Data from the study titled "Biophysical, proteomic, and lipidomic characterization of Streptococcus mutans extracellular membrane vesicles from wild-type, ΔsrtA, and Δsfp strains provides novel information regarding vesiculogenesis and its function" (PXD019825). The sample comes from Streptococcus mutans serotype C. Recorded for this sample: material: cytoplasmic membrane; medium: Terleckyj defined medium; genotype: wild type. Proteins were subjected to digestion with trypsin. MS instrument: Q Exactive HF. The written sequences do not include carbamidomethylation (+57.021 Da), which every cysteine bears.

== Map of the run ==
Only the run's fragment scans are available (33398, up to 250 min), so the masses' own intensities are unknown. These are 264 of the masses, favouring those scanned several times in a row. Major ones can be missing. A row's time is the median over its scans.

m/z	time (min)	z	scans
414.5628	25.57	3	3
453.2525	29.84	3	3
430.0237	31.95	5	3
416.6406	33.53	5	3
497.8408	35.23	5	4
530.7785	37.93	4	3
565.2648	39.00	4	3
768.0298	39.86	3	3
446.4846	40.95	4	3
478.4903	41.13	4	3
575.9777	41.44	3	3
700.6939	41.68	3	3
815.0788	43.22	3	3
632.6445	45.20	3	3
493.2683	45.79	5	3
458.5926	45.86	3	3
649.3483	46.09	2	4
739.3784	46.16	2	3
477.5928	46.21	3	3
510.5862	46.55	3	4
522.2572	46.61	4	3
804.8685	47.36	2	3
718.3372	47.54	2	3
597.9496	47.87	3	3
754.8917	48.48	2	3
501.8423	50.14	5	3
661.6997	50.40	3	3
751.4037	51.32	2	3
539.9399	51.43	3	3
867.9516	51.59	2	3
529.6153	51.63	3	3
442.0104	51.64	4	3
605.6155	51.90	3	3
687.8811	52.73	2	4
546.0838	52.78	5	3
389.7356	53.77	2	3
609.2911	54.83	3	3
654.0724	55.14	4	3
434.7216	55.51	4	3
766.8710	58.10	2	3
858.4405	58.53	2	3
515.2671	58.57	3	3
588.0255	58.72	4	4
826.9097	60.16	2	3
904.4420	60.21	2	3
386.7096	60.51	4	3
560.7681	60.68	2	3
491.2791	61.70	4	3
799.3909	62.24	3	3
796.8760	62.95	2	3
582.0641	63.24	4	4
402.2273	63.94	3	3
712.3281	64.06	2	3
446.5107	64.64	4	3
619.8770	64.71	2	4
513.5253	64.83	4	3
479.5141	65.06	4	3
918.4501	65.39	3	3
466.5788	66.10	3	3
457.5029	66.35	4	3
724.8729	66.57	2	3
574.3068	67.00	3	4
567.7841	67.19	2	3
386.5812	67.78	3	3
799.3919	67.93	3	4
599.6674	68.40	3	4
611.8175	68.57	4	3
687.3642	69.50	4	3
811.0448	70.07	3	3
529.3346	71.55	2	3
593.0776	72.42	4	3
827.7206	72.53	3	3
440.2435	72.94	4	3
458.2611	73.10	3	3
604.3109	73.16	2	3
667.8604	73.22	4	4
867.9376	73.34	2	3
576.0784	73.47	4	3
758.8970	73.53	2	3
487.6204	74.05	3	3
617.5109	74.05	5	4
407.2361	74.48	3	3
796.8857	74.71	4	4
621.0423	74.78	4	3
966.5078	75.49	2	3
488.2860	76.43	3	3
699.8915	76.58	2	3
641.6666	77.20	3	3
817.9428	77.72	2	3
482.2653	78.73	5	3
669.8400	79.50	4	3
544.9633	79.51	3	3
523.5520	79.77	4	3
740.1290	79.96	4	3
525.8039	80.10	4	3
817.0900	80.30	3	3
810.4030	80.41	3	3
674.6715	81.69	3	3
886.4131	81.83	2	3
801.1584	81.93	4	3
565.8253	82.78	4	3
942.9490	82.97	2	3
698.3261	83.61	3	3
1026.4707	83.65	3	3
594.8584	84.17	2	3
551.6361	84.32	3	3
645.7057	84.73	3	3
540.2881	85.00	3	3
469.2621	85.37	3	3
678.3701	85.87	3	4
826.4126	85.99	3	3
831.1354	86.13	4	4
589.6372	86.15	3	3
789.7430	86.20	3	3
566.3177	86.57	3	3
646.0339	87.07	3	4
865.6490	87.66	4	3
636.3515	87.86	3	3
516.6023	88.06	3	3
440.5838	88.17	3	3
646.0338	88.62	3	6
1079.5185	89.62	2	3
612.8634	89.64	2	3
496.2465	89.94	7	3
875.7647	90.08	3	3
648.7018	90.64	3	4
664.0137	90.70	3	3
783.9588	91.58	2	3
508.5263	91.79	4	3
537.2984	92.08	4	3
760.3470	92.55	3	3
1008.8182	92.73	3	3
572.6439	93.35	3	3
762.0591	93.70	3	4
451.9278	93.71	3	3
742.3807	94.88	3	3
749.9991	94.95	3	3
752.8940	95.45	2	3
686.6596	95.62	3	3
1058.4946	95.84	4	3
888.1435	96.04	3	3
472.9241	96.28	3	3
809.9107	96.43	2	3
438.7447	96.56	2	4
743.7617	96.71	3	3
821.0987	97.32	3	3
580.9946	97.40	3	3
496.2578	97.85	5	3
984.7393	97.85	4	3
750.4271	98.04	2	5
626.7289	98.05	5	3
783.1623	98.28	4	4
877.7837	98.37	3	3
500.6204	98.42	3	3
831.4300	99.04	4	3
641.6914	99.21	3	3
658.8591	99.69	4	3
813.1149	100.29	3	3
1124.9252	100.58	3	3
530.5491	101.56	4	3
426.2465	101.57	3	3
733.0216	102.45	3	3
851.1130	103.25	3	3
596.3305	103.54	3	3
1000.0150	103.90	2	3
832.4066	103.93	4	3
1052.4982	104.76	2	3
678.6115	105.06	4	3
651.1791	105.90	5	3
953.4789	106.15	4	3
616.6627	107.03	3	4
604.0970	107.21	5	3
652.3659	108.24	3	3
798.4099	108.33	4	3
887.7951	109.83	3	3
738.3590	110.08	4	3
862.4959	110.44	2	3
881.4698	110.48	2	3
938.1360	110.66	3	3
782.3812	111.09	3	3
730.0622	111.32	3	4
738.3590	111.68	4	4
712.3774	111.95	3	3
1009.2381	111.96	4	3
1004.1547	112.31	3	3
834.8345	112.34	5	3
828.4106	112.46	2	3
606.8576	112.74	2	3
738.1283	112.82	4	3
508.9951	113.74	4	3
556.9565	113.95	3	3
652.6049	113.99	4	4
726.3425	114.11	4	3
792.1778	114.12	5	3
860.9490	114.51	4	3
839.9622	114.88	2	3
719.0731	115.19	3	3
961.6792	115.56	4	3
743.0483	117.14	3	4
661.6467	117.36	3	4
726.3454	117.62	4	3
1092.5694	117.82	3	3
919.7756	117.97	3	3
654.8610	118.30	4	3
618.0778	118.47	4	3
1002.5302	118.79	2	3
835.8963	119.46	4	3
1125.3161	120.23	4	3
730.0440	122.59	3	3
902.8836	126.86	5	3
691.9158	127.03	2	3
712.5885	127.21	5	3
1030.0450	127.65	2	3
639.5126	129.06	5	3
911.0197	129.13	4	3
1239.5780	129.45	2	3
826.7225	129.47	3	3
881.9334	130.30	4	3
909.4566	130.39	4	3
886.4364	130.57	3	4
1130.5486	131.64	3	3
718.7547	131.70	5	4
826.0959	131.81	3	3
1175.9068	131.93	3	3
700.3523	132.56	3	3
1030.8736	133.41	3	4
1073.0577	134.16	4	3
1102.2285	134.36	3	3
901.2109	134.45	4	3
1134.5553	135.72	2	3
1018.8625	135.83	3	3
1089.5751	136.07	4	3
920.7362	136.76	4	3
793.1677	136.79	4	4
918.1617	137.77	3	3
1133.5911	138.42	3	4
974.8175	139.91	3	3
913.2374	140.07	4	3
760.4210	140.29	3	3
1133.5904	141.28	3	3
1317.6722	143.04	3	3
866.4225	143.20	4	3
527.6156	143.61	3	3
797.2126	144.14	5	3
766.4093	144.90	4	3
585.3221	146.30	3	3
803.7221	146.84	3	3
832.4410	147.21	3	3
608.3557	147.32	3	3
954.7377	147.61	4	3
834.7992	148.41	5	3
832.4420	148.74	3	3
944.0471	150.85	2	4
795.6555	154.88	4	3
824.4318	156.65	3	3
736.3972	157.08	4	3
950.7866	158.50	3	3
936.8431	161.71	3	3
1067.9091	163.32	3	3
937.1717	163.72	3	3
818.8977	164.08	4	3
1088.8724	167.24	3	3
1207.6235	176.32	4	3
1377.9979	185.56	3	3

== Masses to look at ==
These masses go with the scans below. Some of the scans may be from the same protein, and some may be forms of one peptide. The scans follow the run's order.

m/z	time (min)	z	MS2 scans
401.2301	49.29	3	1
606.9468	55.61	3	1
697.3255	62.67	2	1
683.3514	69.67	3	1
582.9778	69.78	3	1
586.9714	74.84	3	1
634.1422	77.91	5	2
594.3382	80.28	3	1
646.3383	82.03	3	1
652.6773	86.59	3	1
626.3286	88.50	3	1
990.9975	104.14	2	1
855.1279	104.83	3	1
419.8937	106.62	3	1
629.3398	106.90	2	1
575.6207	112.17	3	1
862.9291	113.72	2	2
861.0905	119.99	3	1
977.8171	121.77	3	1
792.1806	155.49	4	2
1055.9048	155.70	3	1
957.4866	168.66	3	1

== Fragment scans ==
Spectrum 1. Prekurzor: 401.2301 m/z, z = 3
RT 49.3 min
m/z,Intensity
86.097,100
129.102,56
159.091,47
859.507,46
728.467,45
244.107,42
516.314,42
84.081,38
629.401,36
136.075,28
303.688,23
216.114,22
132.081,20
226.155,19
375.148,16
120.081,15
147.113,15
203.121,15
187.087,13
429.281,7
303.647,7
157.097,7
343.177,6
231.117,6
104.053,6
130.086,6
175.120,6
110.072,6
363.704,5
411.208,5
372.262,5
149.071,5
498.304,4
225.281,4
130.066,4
Top hit: VGWMVLSGPKK
Match probability: 99%
Fragment assignments:
y1 147.11
y3 372.26
y4 429.28
y5 516.31
y6 629.40
y7 728.47
y8 859.51
b2 157.10
b3 343.18
y1-17 130.09
y5-18 498.30
a2 129.10
internal-MV-28 203.12
internal-GW-28 216.11
internal-PK 226.16
internal-MV 231.12
internal-GW 244.11
internal-GWM 375.15
imm(K-17) 84.08
imm(L/I) 86.10
imm(M) 104.05
imm(W) 159.09

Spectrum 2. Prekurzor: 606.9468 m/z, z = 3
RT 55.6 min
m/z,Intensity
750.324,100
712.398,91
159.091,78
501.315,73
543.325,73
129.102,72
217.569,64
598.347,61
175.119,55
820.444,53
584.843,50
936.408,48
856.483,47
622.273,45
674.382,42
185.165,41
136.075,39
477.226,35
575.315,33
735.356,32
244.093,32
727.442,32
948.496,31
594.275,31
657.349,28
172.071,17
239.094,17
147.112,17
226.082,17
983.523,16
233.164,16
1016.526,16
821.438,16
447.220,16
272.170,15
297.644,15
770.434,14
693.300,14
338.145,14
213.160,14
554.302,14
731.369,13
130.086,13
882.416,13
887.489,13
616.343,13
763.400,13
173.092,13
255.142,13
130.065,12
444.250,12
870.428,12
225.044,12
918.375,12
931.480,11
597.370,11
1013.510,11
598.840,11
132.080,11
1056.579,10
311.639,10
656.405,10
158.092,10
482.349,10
Top hit: no confident match

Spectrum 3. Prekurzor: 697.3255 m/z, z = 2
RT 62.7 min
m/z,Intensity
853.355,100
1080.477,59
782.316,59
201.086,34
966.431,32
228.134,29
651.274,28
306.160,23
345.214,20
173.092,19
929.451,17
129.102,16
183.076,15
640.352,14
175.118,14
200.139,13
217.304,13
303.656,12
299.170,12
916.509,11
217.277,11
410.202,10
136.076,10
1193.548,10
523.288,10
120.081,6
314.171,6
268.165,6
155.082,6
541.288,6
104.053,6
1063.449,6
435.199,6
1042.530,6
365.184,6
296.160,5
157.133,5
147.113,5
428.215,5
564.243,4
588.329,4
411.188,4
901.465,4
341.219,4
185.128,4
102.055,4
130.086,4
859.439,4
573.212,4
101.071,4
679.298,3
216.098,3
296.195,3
Top hit: EAINLAMSEEMR
Match probability: 99%
Fragment assignments:
y1 175.12
y2 306.16
y3 435.20
y4 564.24
y5 651.27
y6 782.32
y7 853.36
y8 966.43
y9 1080.48
y10 1193.55
b2 201.09
b3 314.17
b4 428.22
b5 541.29
y9-17 1063.45
b2-18 183.08
b3-18 296.16
b4-18 410.20
b4-17 411.19
b5-18 523.29
a1 102.06
a2 173.09
internal-AI-28 157.13
internal-AI 185.13
internal-IN-28 200.14
internal-IN 228.13
internal-AIN 299.17
internal-INL 341.22
imm(M) 104.05

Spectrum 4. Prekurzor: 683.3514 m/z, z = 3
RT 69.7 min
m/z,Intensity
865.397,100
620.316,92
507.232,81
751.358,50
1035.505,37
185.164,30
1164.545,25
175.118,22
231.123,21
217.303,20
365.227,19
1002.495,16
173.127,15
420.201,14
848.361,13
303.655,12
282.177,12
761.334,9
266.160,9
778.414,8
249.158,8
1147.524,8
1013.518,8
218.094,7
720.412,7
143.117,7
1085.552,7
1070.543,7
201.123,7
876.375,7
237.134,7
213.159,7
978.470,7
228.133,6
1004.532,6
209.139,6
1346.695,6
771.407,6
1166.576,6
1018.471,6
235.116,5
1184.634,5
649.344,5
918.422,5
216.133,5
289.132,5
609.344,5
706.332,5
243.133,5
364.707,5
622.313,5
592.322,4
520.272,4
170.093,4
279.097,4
Top hit: KHVKDYIEGLNMLSNMR
Match probability: 99%
Fragment assignments:
y1 175.12
y3 420.20
y4 507.23
y5 620.32
y6 751.36
y7 865.40
y8 978.47
y9 1035.51
y10 1164.55
b2 266.16
b3 365.23
b6 771.41
b9 1070.54
b10^2 592.32
b11^2 649.34
y2-17 289.13
y7-17 848.36
y9-17 1018.47
y10-17 1147.52
internal-LS-28 173.13
internal-LS 201.12
internal-HV-28 209.14
internal-LN 228.13
internal-HV 237.13
internal-IE 243.13
internal-DY 279.10
internal-KDYI 520.27

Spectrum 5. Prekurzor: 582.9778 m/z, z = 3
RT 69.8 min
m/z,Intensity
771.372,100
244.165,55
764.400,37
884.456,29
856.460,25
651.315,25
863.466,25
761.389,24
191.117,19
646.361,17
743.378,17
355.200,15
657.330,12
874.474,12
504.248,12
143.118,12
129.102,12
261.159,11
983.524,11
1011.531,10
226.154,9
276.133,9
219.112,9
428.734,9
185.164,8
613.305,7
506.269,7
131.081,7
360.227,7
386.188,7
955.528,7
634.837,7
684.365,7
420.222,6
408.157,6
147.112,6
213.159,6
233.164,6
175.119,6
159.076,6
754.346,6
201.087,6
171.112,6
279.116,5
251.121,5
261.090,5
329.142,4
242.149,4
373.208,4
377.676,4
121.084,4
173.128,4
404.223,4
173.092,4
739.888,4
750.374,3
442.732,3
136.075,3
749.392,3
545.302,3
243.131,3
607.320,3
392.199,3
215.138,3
Top hit: SAIRDNNIVIFMEPK
Match probability: 99%
Fragment assignments:
y1 147.11
y2 244.17
y3 373.21
y4 504.25
y5 651.32
y6 764.40
y7 863.47
b2 159.08
b6 657.33
b7 771.37
b7^2 386.19
b8 884.46
b8^2 442.73
b9 983.52
y1-18 129.10
y2-18 226.15
y3-18 355.20
b7-17 754.35
b7-17^2 377.68
b13-18^2 743.38
a2 131.08
a8 856.46
a9 955.53
internal-IV-28 185.16
internal-IV 213.16
internal-IF-28 233.16
internal-FM-28 251.12
internal-ME 261.09
internal-IF 261.16
internal-FM 279.12
internal-VIF 360.23
internal-IFM 392.20
internal-FME 408.16

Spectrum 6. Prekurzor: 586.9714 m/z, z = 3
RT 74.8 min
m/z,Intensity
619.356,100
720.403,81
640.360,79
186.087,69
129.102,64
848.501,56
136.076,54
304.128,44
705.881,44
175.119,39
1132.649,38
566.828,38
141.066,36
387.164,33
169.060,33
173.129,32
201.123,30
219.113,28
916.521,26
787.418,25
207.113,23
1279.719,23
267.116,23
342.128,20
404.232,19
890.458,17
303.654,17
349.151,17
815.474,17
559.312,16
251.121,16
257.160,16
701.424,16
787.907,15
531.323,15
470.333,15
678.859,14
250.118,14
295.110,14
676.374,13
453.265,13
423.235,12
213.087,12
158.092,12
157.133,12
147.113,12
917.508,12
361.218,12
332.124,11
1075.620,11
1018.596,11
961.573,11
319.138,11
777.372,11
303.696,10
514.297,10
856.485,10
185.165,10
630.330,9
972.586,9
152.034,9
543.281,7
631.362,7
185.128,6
Top hit: ANYMFGGGLKTPVTFR
Match probability: 99%
Fragment assignments:
y1 175.12
y3 423.24
y5 619.36
y6 720.40
y7 848.50
y8 961.57
y9 1018.60
y10 1075.62
y11 1132.65
y11^2 566.83
y12 1279.72
y12^2 640.36
y13^2 705.88
y14^2 787.42
b2 186.09
b3 349.15
y12-18^2 631.36
b2-17 169.06
b3-17 332.12
a2 158.09
internal-VT-28 173.13
internal-VT 201.12
internal-YM-28 267.12
internal-YM 295.11
internal-FGGG 319.14
imm(Y) 136.08
Probable co-eluting peptide: SFIDKGELVPDEVTNGIVKER/4 at m/z 587.06, with y4 531.32, b7 777.37, y7 815.47, b8 890.46, y8 916.52

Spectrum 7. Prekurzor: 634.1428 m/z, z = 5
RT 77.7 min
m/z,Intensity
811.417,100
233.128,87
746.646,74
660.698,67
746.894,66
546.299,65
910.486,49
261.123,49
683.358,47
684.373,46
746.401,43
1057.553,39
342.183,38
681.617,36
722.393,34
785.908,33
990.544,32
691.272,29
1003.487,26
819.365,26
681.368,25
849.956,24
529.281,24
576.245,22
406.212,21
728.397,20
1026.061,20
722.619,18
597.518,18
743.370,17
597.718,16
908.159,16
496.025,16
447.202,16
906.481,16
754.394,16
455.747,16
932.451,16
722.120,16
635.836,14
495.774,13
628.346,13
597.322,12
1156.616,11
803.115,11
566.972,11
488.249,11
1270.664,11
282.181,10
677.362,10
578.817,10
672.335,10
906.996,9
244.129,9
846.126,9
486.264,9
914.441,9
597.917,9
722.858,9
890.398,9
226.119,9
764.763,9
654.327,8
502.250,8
Top hit: unassigned

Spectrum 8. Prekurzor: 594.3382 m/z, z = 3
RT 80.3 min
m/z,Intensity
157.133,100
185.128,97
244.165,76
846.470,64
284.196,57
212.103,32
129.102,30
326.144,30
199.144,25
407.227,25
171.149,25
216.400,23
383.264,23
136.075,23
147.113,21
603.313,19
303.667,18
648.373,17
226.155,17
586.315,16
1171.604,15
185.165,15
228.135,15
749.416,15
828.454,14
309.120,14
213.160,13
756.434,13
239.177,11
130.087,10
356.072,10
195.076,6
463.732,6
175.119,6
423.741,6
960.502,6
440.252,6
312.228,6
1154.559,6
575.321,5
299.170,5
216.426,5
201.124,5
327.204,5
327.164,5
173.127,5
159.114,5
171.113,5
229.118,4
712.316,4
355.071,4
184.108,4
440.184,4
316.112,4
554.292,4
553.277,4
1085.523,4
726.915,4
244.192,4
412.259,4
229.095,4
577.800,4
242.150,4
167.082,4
Top hit: ALVVINPNNPTGALYPK
Match probability: 99%
Fragment assignments:
y1 147.11
y2 244.17
y3 407.23
y6 648.37
y7 749.42
y8 846.47
y8^2 423.74
y9 960.50
y11 1171.60
b2 185.13
b3 284.20
b4 383.26
y1-18 129.10
y1-17 130.09
y2-18 226.16
y8-18 828.45
y11-17^2 577.80
a2 157.13
internal-VV-28 171.15
internal-NP-28 184.11
internal-LV-28 185.17
internal-VV 199.14
internal-NP 212.10
internal-LV 213.16
internal-IN 228.14
internal-GAL 242.15
internal-LVV 312.23
internal-NPN 326.14
internal-PTGA 327.16
internal-VIN 327.20
internal-NPNN 440.18
internal-PTGAL 440.25
internal-PTGALY 603.31
imm(Y) 136.08

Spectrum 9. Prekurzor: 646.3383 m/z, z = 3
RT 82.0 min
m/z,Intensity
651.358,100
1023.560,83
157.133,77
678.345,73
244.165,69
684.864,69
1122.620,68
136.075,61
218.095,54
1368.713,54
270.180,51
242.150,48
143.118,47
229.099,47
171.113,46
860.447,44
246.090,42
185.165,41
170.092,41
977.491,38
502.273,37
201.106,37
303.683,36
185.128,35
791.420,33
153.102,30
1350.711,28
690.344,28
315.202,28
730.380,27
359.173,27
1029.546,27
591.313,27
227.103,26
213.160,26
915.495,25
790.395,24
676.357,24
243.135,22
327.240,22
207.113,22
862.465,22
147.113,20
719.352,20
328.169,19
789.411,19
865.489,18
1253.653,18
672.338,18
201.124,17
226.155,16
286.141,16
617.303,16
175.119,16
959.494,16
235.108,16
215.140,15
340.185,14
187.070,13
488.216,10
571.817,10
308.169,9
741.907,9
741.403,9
Top hit: not identified
A peptide near this m/z would explain some peaks: VADEKFVAVDALSFEAPK/3 at m/z 646.01, with y1 147.11, b2 171.11, y2 244.17, b3 286.14, y3 315.20, y5 591.31, y6 678.35, b6 690.34, b7 789.41, b8 860.45, y8 862.47, y9 977.49

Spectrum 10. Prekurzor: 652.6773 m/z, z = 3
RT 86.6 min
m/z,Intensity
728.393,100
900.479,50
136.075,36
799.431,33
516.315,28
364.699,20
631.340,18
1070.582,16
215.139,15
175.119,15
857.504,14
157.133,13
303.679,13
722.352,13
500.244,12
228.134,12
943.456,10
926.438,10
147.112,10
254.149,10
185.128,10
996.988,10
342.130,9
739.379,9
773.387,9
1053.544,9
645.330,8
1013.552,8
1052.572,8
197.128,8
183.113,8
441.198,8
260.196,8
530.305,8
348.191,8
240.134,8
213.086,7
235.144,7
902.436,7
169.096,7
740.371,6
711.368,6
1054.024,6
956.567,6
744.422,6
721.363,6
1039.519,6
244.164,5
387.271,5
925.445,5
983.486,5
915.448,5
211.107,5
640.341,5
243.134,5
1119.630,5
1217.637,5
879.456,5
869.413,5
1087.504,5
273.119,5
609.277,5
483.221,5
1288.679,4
Top hit: LNTGNPAAFGLTAPDEVIR
Match probability: 99%
Fragment assignments:
y1 175.12
y3 387.27
y4 516.32
y5 631.34
y6 728.39
y6^2 364.70
y7 799.43
y8 900.48
y9 1013.55
y10 1070.58
y11 1217.64
y12 1288.68
b2 228.13
b5 500.24
b8 739.38
b10 943.46
y6-17 711.37
y10-18 1052.57
y10-17 1053.54
b2-17 211.11
b5-17 483.22
b8-18 721.36
b8-17 722.35
b9-17 869.41
b10-18 925.45
b10-17 926.44
b11-17 1039.52
internal-PA 169.10
internal-LT-18 197.13
internal-PD 213.09
internal-LT 215.14
internal-PAA 240.13
internal-NTG 273.12
internal-PDE 342.13
internal-PDEV 441.20

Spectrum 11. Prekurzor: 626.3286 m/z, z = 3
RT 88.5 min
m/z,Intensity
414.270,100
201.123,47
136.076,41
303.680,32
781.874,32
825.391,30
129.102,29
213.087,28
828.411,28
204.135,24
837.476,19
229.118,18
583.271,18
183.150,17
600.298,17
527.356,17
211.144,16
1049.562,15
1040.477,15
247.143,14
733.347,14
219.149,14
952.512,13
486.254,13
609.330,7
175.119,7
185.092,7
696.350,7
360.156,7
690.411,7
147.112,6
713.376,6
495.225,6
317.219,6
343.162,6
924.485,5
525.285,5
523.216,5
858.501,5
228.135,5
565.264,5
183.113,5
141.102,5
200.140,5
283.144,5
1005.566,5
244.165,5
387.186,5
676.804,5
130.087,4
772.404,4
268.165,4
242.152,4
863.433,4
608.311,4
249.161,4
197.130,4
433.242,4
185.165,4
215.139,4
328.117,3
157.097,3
Top hit: KEEVNLDPDFYIPLGK
Match probability: 99%
Fragment assignments:
y1 147.11
y2 204.14
y3 317.22
y4 414.27
y5 527.36
y6 690.41
y7 837.48
y8 952.51
y9 1049.56
y9^2 525.29
y12^2 696.35
b3 387.19
b4 486.25
b5 600.30
b6 713.38
b7 828.41
b9 1040.48
y1-18 129.10
y1-17 130.09
b3-18^2 185.09
b5-17 583.27
internal-IP-28 183.15
internal-NL-28 200.14
internal-EV-28 201.12
internal-IP 211.14
internal-DP 213.09
internal-NL 228.14
internal-EV 229.12
internal-PLG 268.17
internal-EVN 343.16
internal-PDF 360.16
internal-PDFY 523.22
imm(Y) 136.08

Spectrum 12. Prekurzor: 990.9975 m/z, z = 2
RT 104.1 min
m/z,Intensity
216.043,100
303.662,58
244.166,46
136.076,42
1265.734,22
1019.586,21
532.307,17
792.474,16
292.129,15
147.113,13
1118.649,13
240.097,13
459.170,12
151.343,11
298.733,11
Top hit: IDDDEQFVLNFLKQEK
Match probability: 90%
Fragment assignments:
y1 147.11
y4 532.31
y6 792.47
y8 1019.59
y9 1118.65
y10 1265.73
b4 459.17

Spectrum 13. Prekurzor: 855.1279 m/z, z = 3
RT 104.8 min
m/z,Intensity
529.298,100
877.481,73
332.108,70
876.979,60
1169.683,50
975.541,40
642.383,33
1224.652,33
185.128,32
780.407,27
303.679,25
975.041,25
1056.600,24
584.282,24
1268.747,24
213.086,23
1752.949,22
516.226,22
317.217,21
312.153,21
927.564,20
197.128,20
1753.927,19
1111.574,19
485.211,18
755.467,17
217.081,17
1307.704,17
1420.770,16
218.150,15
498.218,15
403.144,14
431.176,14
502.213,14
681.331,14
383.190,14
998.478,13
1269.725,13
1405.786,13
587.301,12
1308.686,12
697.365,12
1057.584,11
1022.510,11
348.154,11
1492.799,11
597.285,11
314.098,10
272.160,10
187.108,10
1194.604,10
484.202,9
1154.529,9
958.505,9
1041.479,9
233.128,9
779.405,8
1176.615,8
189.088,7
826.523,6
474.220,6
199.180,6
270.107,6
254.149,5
Top hit: LASEDVPVPYSHVLETAILPDVAK
Match probability: 99%
Fragment assignments:
y2 218.15
y3 317.22
y5 529.30
y6 642.38
y7 755.47
y10 1056.60
y11 1169.68
y12 1268.75
y13 1405.79
y16 1752.95
y16^2 876.98
y18^2 975.04
b2 185.13
b3 272.16
b5 516.23
b3-18 254.15
b4-18 383.19
b5-18 498.22
b6-18 597.29
internal-SE-28 189.09
internal-VP 197.13
internal-PD 213.09
internal-SE 217.08
internal-DVP 312.15
internal-SED-18 314.10
internal-SED 332.11
internal-PYS 348.15
internal-ASED 403.14
internal-SEDV 431.18
internal-PYSH 485.21
internal-PYSHV 584.28
internal-PVPYSH 681.33
internal-PYSHVL 697.37
y16^2+i 877.48
y18^2+i 975.54

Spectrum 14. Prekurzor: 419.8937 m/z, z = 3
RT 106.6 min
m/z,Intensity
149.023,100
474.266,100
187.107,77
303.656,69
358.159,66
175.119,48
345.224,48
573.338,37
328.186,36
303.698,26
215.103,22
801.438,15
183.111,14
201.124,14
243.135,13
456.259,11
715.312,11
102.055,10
Top hit: DVLEDIVEVAR
Match probability: 99%
Fragment assignments:
y1 175.12
y3 345.22
y4 474.27
y5 573.34
y7 801.44
b2 215.10
b3 328.19
y4-18 456.26
a2 187.11
internal-LE 243.14
internal-LED 358.16
imm(E) 102.06

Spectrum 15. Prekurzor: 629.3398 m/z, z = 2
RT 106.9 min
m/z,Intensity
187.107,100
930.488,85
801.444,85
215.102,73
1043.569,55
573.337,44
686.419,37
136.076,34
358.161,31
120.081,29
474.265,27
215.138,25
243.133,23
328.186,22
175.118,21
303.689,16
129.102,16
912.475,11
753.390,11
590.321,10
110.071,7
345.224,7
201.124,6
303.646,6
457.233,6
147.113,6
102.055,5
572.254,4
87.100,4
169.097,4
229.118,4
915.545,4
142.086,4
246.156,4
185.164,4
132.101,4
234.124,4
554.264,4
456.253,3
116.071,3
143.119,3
Same neutral mass as scan 14, at another charge and at about the same time. The peaks in common include scan 14's b2, b3, y1, y3, y4, y5 and y7.
Top hit: DVLEDIVEVAR
Match probability: 99%
Fragment assignments:
y1 175.12
y2 246.16
y3 345.22
y4 474.27
y5 573.34
y6 686.42
y7 801.44
y8 930.49
y9 1043.57
b2 215.10
b3 328.19
b4 457.23
b5 572.25
y4-18 456.25
y8-18 912.48
a2 187.11
internal-DI-28 201.12
internal-LE-28 215.14
internal-DI 229.12
internal-LE 243.13
internal-LED 358.16
imm(E) 102.06

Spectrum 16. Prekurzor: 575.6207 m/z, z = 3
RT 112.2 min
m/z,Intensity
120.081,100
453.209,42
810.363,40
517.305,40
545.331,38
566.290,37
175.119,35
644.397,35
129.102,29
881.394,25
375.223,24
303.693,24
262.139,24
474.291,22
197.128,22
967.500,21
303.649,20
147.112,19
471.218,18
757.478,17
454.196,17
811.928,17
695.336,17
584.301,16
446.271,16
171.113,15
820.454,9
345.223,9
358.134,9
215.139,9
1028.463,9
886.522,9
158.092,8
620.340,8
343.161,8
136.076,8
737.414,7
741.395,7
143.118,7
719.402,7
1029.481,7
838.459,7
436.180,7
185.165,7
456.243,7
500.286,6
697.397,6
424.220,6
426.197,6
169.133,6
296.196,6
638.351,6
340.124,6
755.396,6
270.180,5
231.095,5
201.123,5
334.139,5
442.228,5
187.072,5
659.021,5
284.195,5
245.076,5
Top hit: QNDLIIFADEIYDR
Match probability: 99%
Fragment assignments:
y1 175.12
y3 453.21
y4 566.29
y5 695.34
y6 810.36
y7 881.39
y8 1028.46
b3 358.13
b4 471.22
b5 584.30
b6 697.40
y1-17 158.09
y3-17 436.18
b3-18 340.12
b4-17 454.20
internal-AD 187.07
internal-DE 245.08
internal-FAD 334.14
internal-NDL 343.16
internal-NDLI 456.24
imm(F) 120.08
imm(Y) 136.08
Probable co-eluting peptide: VPVPTGSVTELVAVLDK/3 at m/z 575.33, with y1 147.11, b2 197.13, y2 262.14, b3 296.20, y3 375.22, y4 474.29, y5 545.33, b7 638.35, y6 644.40, b8 737.41, y7 757.48, b9 838.46, y8 886.52

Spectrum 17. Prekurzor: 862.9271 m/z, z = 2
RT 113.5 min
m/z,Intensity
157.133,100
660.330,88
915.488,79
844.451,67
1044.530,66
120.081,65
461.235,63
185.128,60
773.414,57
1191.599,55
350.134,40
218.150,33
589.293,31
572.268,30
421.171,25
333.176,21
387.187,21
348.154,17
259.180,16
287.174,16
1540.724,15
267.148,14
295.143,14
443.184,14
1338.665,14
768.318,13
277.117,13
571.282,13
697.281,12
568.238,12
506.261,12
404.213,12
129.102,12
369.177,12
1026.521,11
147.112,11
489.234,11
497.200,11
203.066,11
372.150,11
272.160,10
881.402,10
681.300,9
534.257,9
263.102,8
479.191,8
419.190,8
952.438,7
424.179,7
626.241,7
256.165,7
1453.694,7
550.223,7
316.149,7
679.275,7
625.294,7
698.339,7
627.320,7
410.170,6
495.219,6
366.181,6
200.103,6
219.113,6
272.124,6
Top hit: QNDLIIFADEIYDR
Match probability: 35%
Fragment assignments:
y7 881.40
y9^2 571.28
b7 844.45
b8 915.49
imm(F) 120.08

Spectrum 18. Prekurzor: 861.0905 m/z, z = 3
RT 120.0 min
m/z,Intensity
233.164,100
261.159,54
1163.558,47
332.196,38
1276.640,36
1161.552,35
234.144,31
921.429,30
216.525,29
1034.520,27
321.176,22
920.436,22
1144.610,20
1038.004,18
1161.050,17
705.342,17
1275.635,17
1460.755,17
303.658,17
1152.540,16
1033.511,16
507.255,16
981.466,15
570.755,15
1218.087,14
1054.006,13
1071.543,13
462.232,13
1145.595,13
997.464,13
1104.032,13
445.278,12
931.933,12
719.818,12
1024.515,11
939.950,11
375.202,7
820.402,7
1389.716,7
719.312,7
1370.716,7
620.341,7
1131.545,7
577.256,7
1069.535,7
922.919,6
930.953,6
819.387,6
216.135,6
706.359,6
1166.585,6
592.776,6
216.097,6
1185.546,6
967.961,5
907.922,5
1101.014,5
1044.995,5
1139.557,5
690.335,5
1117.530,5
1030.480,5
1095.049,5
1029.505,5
Top hit: none found

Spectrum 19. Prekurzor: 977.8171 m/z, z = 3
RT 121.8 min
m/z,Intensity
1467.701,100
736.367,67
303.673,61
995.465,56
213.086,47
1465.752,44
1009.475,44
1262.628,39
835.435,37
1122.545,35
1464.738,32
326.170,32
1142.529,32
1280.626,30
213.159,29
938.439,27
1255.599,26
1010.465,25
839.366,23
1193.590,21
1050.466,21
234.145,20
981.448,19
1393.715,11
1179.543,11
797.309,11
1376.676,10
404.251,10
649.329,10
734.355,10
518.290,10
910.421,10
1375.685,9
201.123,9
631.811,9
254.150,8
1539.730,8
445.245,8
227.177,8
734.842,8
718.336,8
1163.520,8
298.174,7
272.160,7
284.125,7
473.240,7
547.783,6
Top hit: LVMDGGEHVAIASLAPDLFCVSMNGLSK
Match probability: 99%
Fragment assignments:
y2 234.15
y4 404.25
y5 518.29
y6 649.33
y7 736.37
y8 835.44
y9 995.47
y10 1142.53
y11 1255.60
y13 1467.70
y13^2 734.36
b2 213.16
b8 839.37
b9 938.44
b10 1009.48
b11 1122.55
b12 1193.59
b13 1280.63
b14 1393.72
b15 1464.74
b13-18 1262.63
b13-18^2 631.81
b14-18 1375.69
internal-SL 201.12
internal-PD 213.09
internal-IAS-18 254.15
internal-IAS 272.16
internal-APD 284.13
internal-PDL 326.17
internal-PDLF 473.24
b15+i 1465.75

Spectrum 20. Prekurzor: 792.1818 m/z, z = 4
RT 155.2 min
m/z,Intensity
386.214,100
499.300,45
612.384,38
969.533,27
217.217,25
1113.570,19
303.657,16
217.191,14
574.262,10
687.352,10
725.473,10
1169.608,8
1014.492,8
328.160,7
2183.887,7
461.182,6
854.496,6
Top hit: LCSNVLAQQVIQTSLGGVQSIDELLLPGGR
Match probability: 90%
Fragment assignments:
y4 386.21
y5 499.30
y6 612.38
y7 725.47
y8 854.50
y9 969.53
b5 574.26
b6 687.35
b9 1014.49
b10 1113.57
internal-AQQ 328.16
internal-CSNV 461.18

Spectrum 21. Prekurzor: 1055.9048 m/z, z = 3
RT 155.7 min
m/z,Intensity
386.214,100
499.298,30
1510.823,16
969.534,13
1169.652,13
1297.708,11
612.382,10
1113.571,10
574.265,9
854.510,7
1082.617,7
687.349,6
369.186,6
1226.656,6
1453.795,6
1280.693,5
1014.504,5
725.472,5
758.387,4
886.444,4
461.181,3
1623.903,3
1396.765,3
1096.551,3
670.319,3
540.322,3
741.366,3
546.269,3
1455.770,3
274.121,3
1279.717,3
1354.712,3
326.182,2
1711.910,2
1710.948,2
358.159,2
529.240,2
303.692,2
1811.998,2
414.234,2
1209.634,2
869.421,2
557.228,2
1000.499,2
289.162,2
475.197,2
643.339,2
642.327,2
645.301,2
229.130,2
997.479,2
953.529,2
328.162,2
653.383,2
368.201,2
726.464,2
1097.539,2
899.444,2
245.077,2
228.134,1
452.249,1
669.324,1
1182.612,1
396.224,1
Same neutral mass as scan 20, in a different charge state and at about the same time. Shared peaks include scan 20's b9, b10, y4, y5, y6, y7, y8 and y9.
Top hit: LCSNVLAQQVIQTSLGGVQSIDELLLPGGR
Match probability: 99%
Fragment assignments:
y3 289.16
y4 386.21
y5 499.30
y6 612.38
y7 725.47
y8 854.51
y9 969.53
y10 1082.62
y11 1169.65
y12 1297.71
y14 1453.80
y15 1510.82
y16 1623.90
y17 1710.95
y18 1812.00
b2 274.12
b4 475.20
b5 574.27
b6 687.35
b7 758.39
b8 886.44
b9 1014.50
b10 1113.57
b11 1226.66
b12 1354.71
b13 1455.77
y4-18 368.20
y4-17 369.19
y12-17 1280.69
b6-17 670.32
b7-17 741.37
b8-17 869.42
b9-17 997.48
b10-17 1096.55
b11-17 1209.63
a5 546.27
internal-QV 228.13
internal-DE 245.08
internal-AQQ 328.16
internal-IDE 358.16
internal-SNVL 414.23
internal-CSNV 461.18

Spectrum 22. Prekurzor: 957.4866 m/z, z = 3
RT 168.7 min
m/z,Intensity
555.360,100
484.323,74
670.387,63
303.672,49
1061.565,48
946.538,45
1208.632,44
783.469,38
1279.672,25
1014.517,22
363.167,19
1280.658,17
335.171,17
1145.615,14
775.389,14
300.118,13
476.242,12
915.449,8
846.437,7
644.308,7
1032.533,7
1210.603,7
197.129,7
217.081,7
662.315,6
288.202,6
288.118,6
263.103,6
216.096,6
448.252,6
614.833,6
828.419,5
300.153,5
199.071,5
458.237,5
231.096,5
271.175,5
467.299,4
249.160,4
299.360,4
Top hit: TGGFIGEIASVITESEAFDYLDAPVLR
Match probability: 99%
Fragment assignments:
y2 288.20
y4 484.32
y5 555.36
y6 670.39
y7 783.47
y8 946.54
y9 1061.57
y10 1208.63
y11 1279.67
b3 216.10
b4 363.17
b5 476.24
b7 662.32
b8 775.39
b9 846.44
b11 1032.53
b12 1145.62
y2-17 271.18
y4-17 467.30
b5-18 458.24
b7-18 644.31
b9-18 828.42
b10-18 915.45
b11-18 1014.52
a4 335.17
a5 448.25
internal-PV 197.13
internal-ES-18 199.07
internal-ES 217.08
internal-TE 231.10
internal-FD 263.10
internal-SEA 288.12
internal-IGE 300.15

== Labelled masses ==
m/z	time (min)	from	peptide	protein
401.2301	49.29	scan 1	VGWMVLSGPKK	yfbQ
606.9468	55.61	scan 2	not assigned	-
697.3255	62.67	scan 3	EAINLAMSEEMR	adhB
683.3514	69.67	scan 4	KHVKDYIEGLNMLSNMR	yfbQ
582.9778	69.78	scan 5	SAIRDNNIVIFMEPK	adhB
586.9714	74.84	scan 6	ANYMFGGGLKTPVTFR	adhB
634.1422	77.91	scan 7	not assigned	-
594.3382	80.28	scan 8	ALVVINPNNPTGALYPK	yfbQ
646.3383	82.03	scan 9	not assigned	-
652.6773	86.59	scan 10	LNTGNPAAFGLTAPDEVIR	yfbQ
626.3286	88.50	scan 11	KEEVNLDPDFYIPLGK	adhB
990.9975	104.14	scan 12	IDDDEQFVLNFLKQEK	yfbQ
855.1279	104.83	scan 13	LASEDVPVPYSHVLETAILPDVAK	adhB
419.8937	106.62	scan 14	DVLEDIVEVAR	yfbQ
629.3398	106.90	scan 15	DVLEDIVEVAR	yfbQ
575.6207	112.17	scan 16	QNDLIIFADEIYDR	yfbQ
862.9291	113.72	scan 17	QNDLIIFADEIYDR (only a guess)	yfbQ, if the peptide is right
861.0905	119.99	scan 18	not assigned	-
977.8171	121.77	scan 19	LVMDGGEHVAIASLAPDLFCVSMNGLSK	yfbQ
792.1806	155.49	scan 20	LCSNVLAQQVIQTSLGGVQSIDELLLPGGR	yfbQ
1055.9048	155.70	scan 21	LCSNVLAQQVIQTSLGGVQSIDELLLPGGR	yfbQ
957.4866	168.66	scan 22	TGGFIGEIASVITESEAFDYLDAPVLR	adhB

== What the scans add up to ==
- Scans 1, 4, 8, 10, 12, 14, 15, 16, 19, 20 and 21: 9 peptides of alanine transaminase (yfbQ, Q8DSG1). These scans cover residues 39-57, 172-241, 250-306 and 346-361 of its 405 residues. Scan 17 may belong here too.
- Scans 3, 5, 6, 11, 13 and 22: 6 peptides of Acetoin dehydrogenase (TPP-dependent), E1 component beta subunit (adhB, Q8DWD6). These scans cover residues 17-28, 110-125, 169-183, 189-204 and 275-325 of its 337 residues.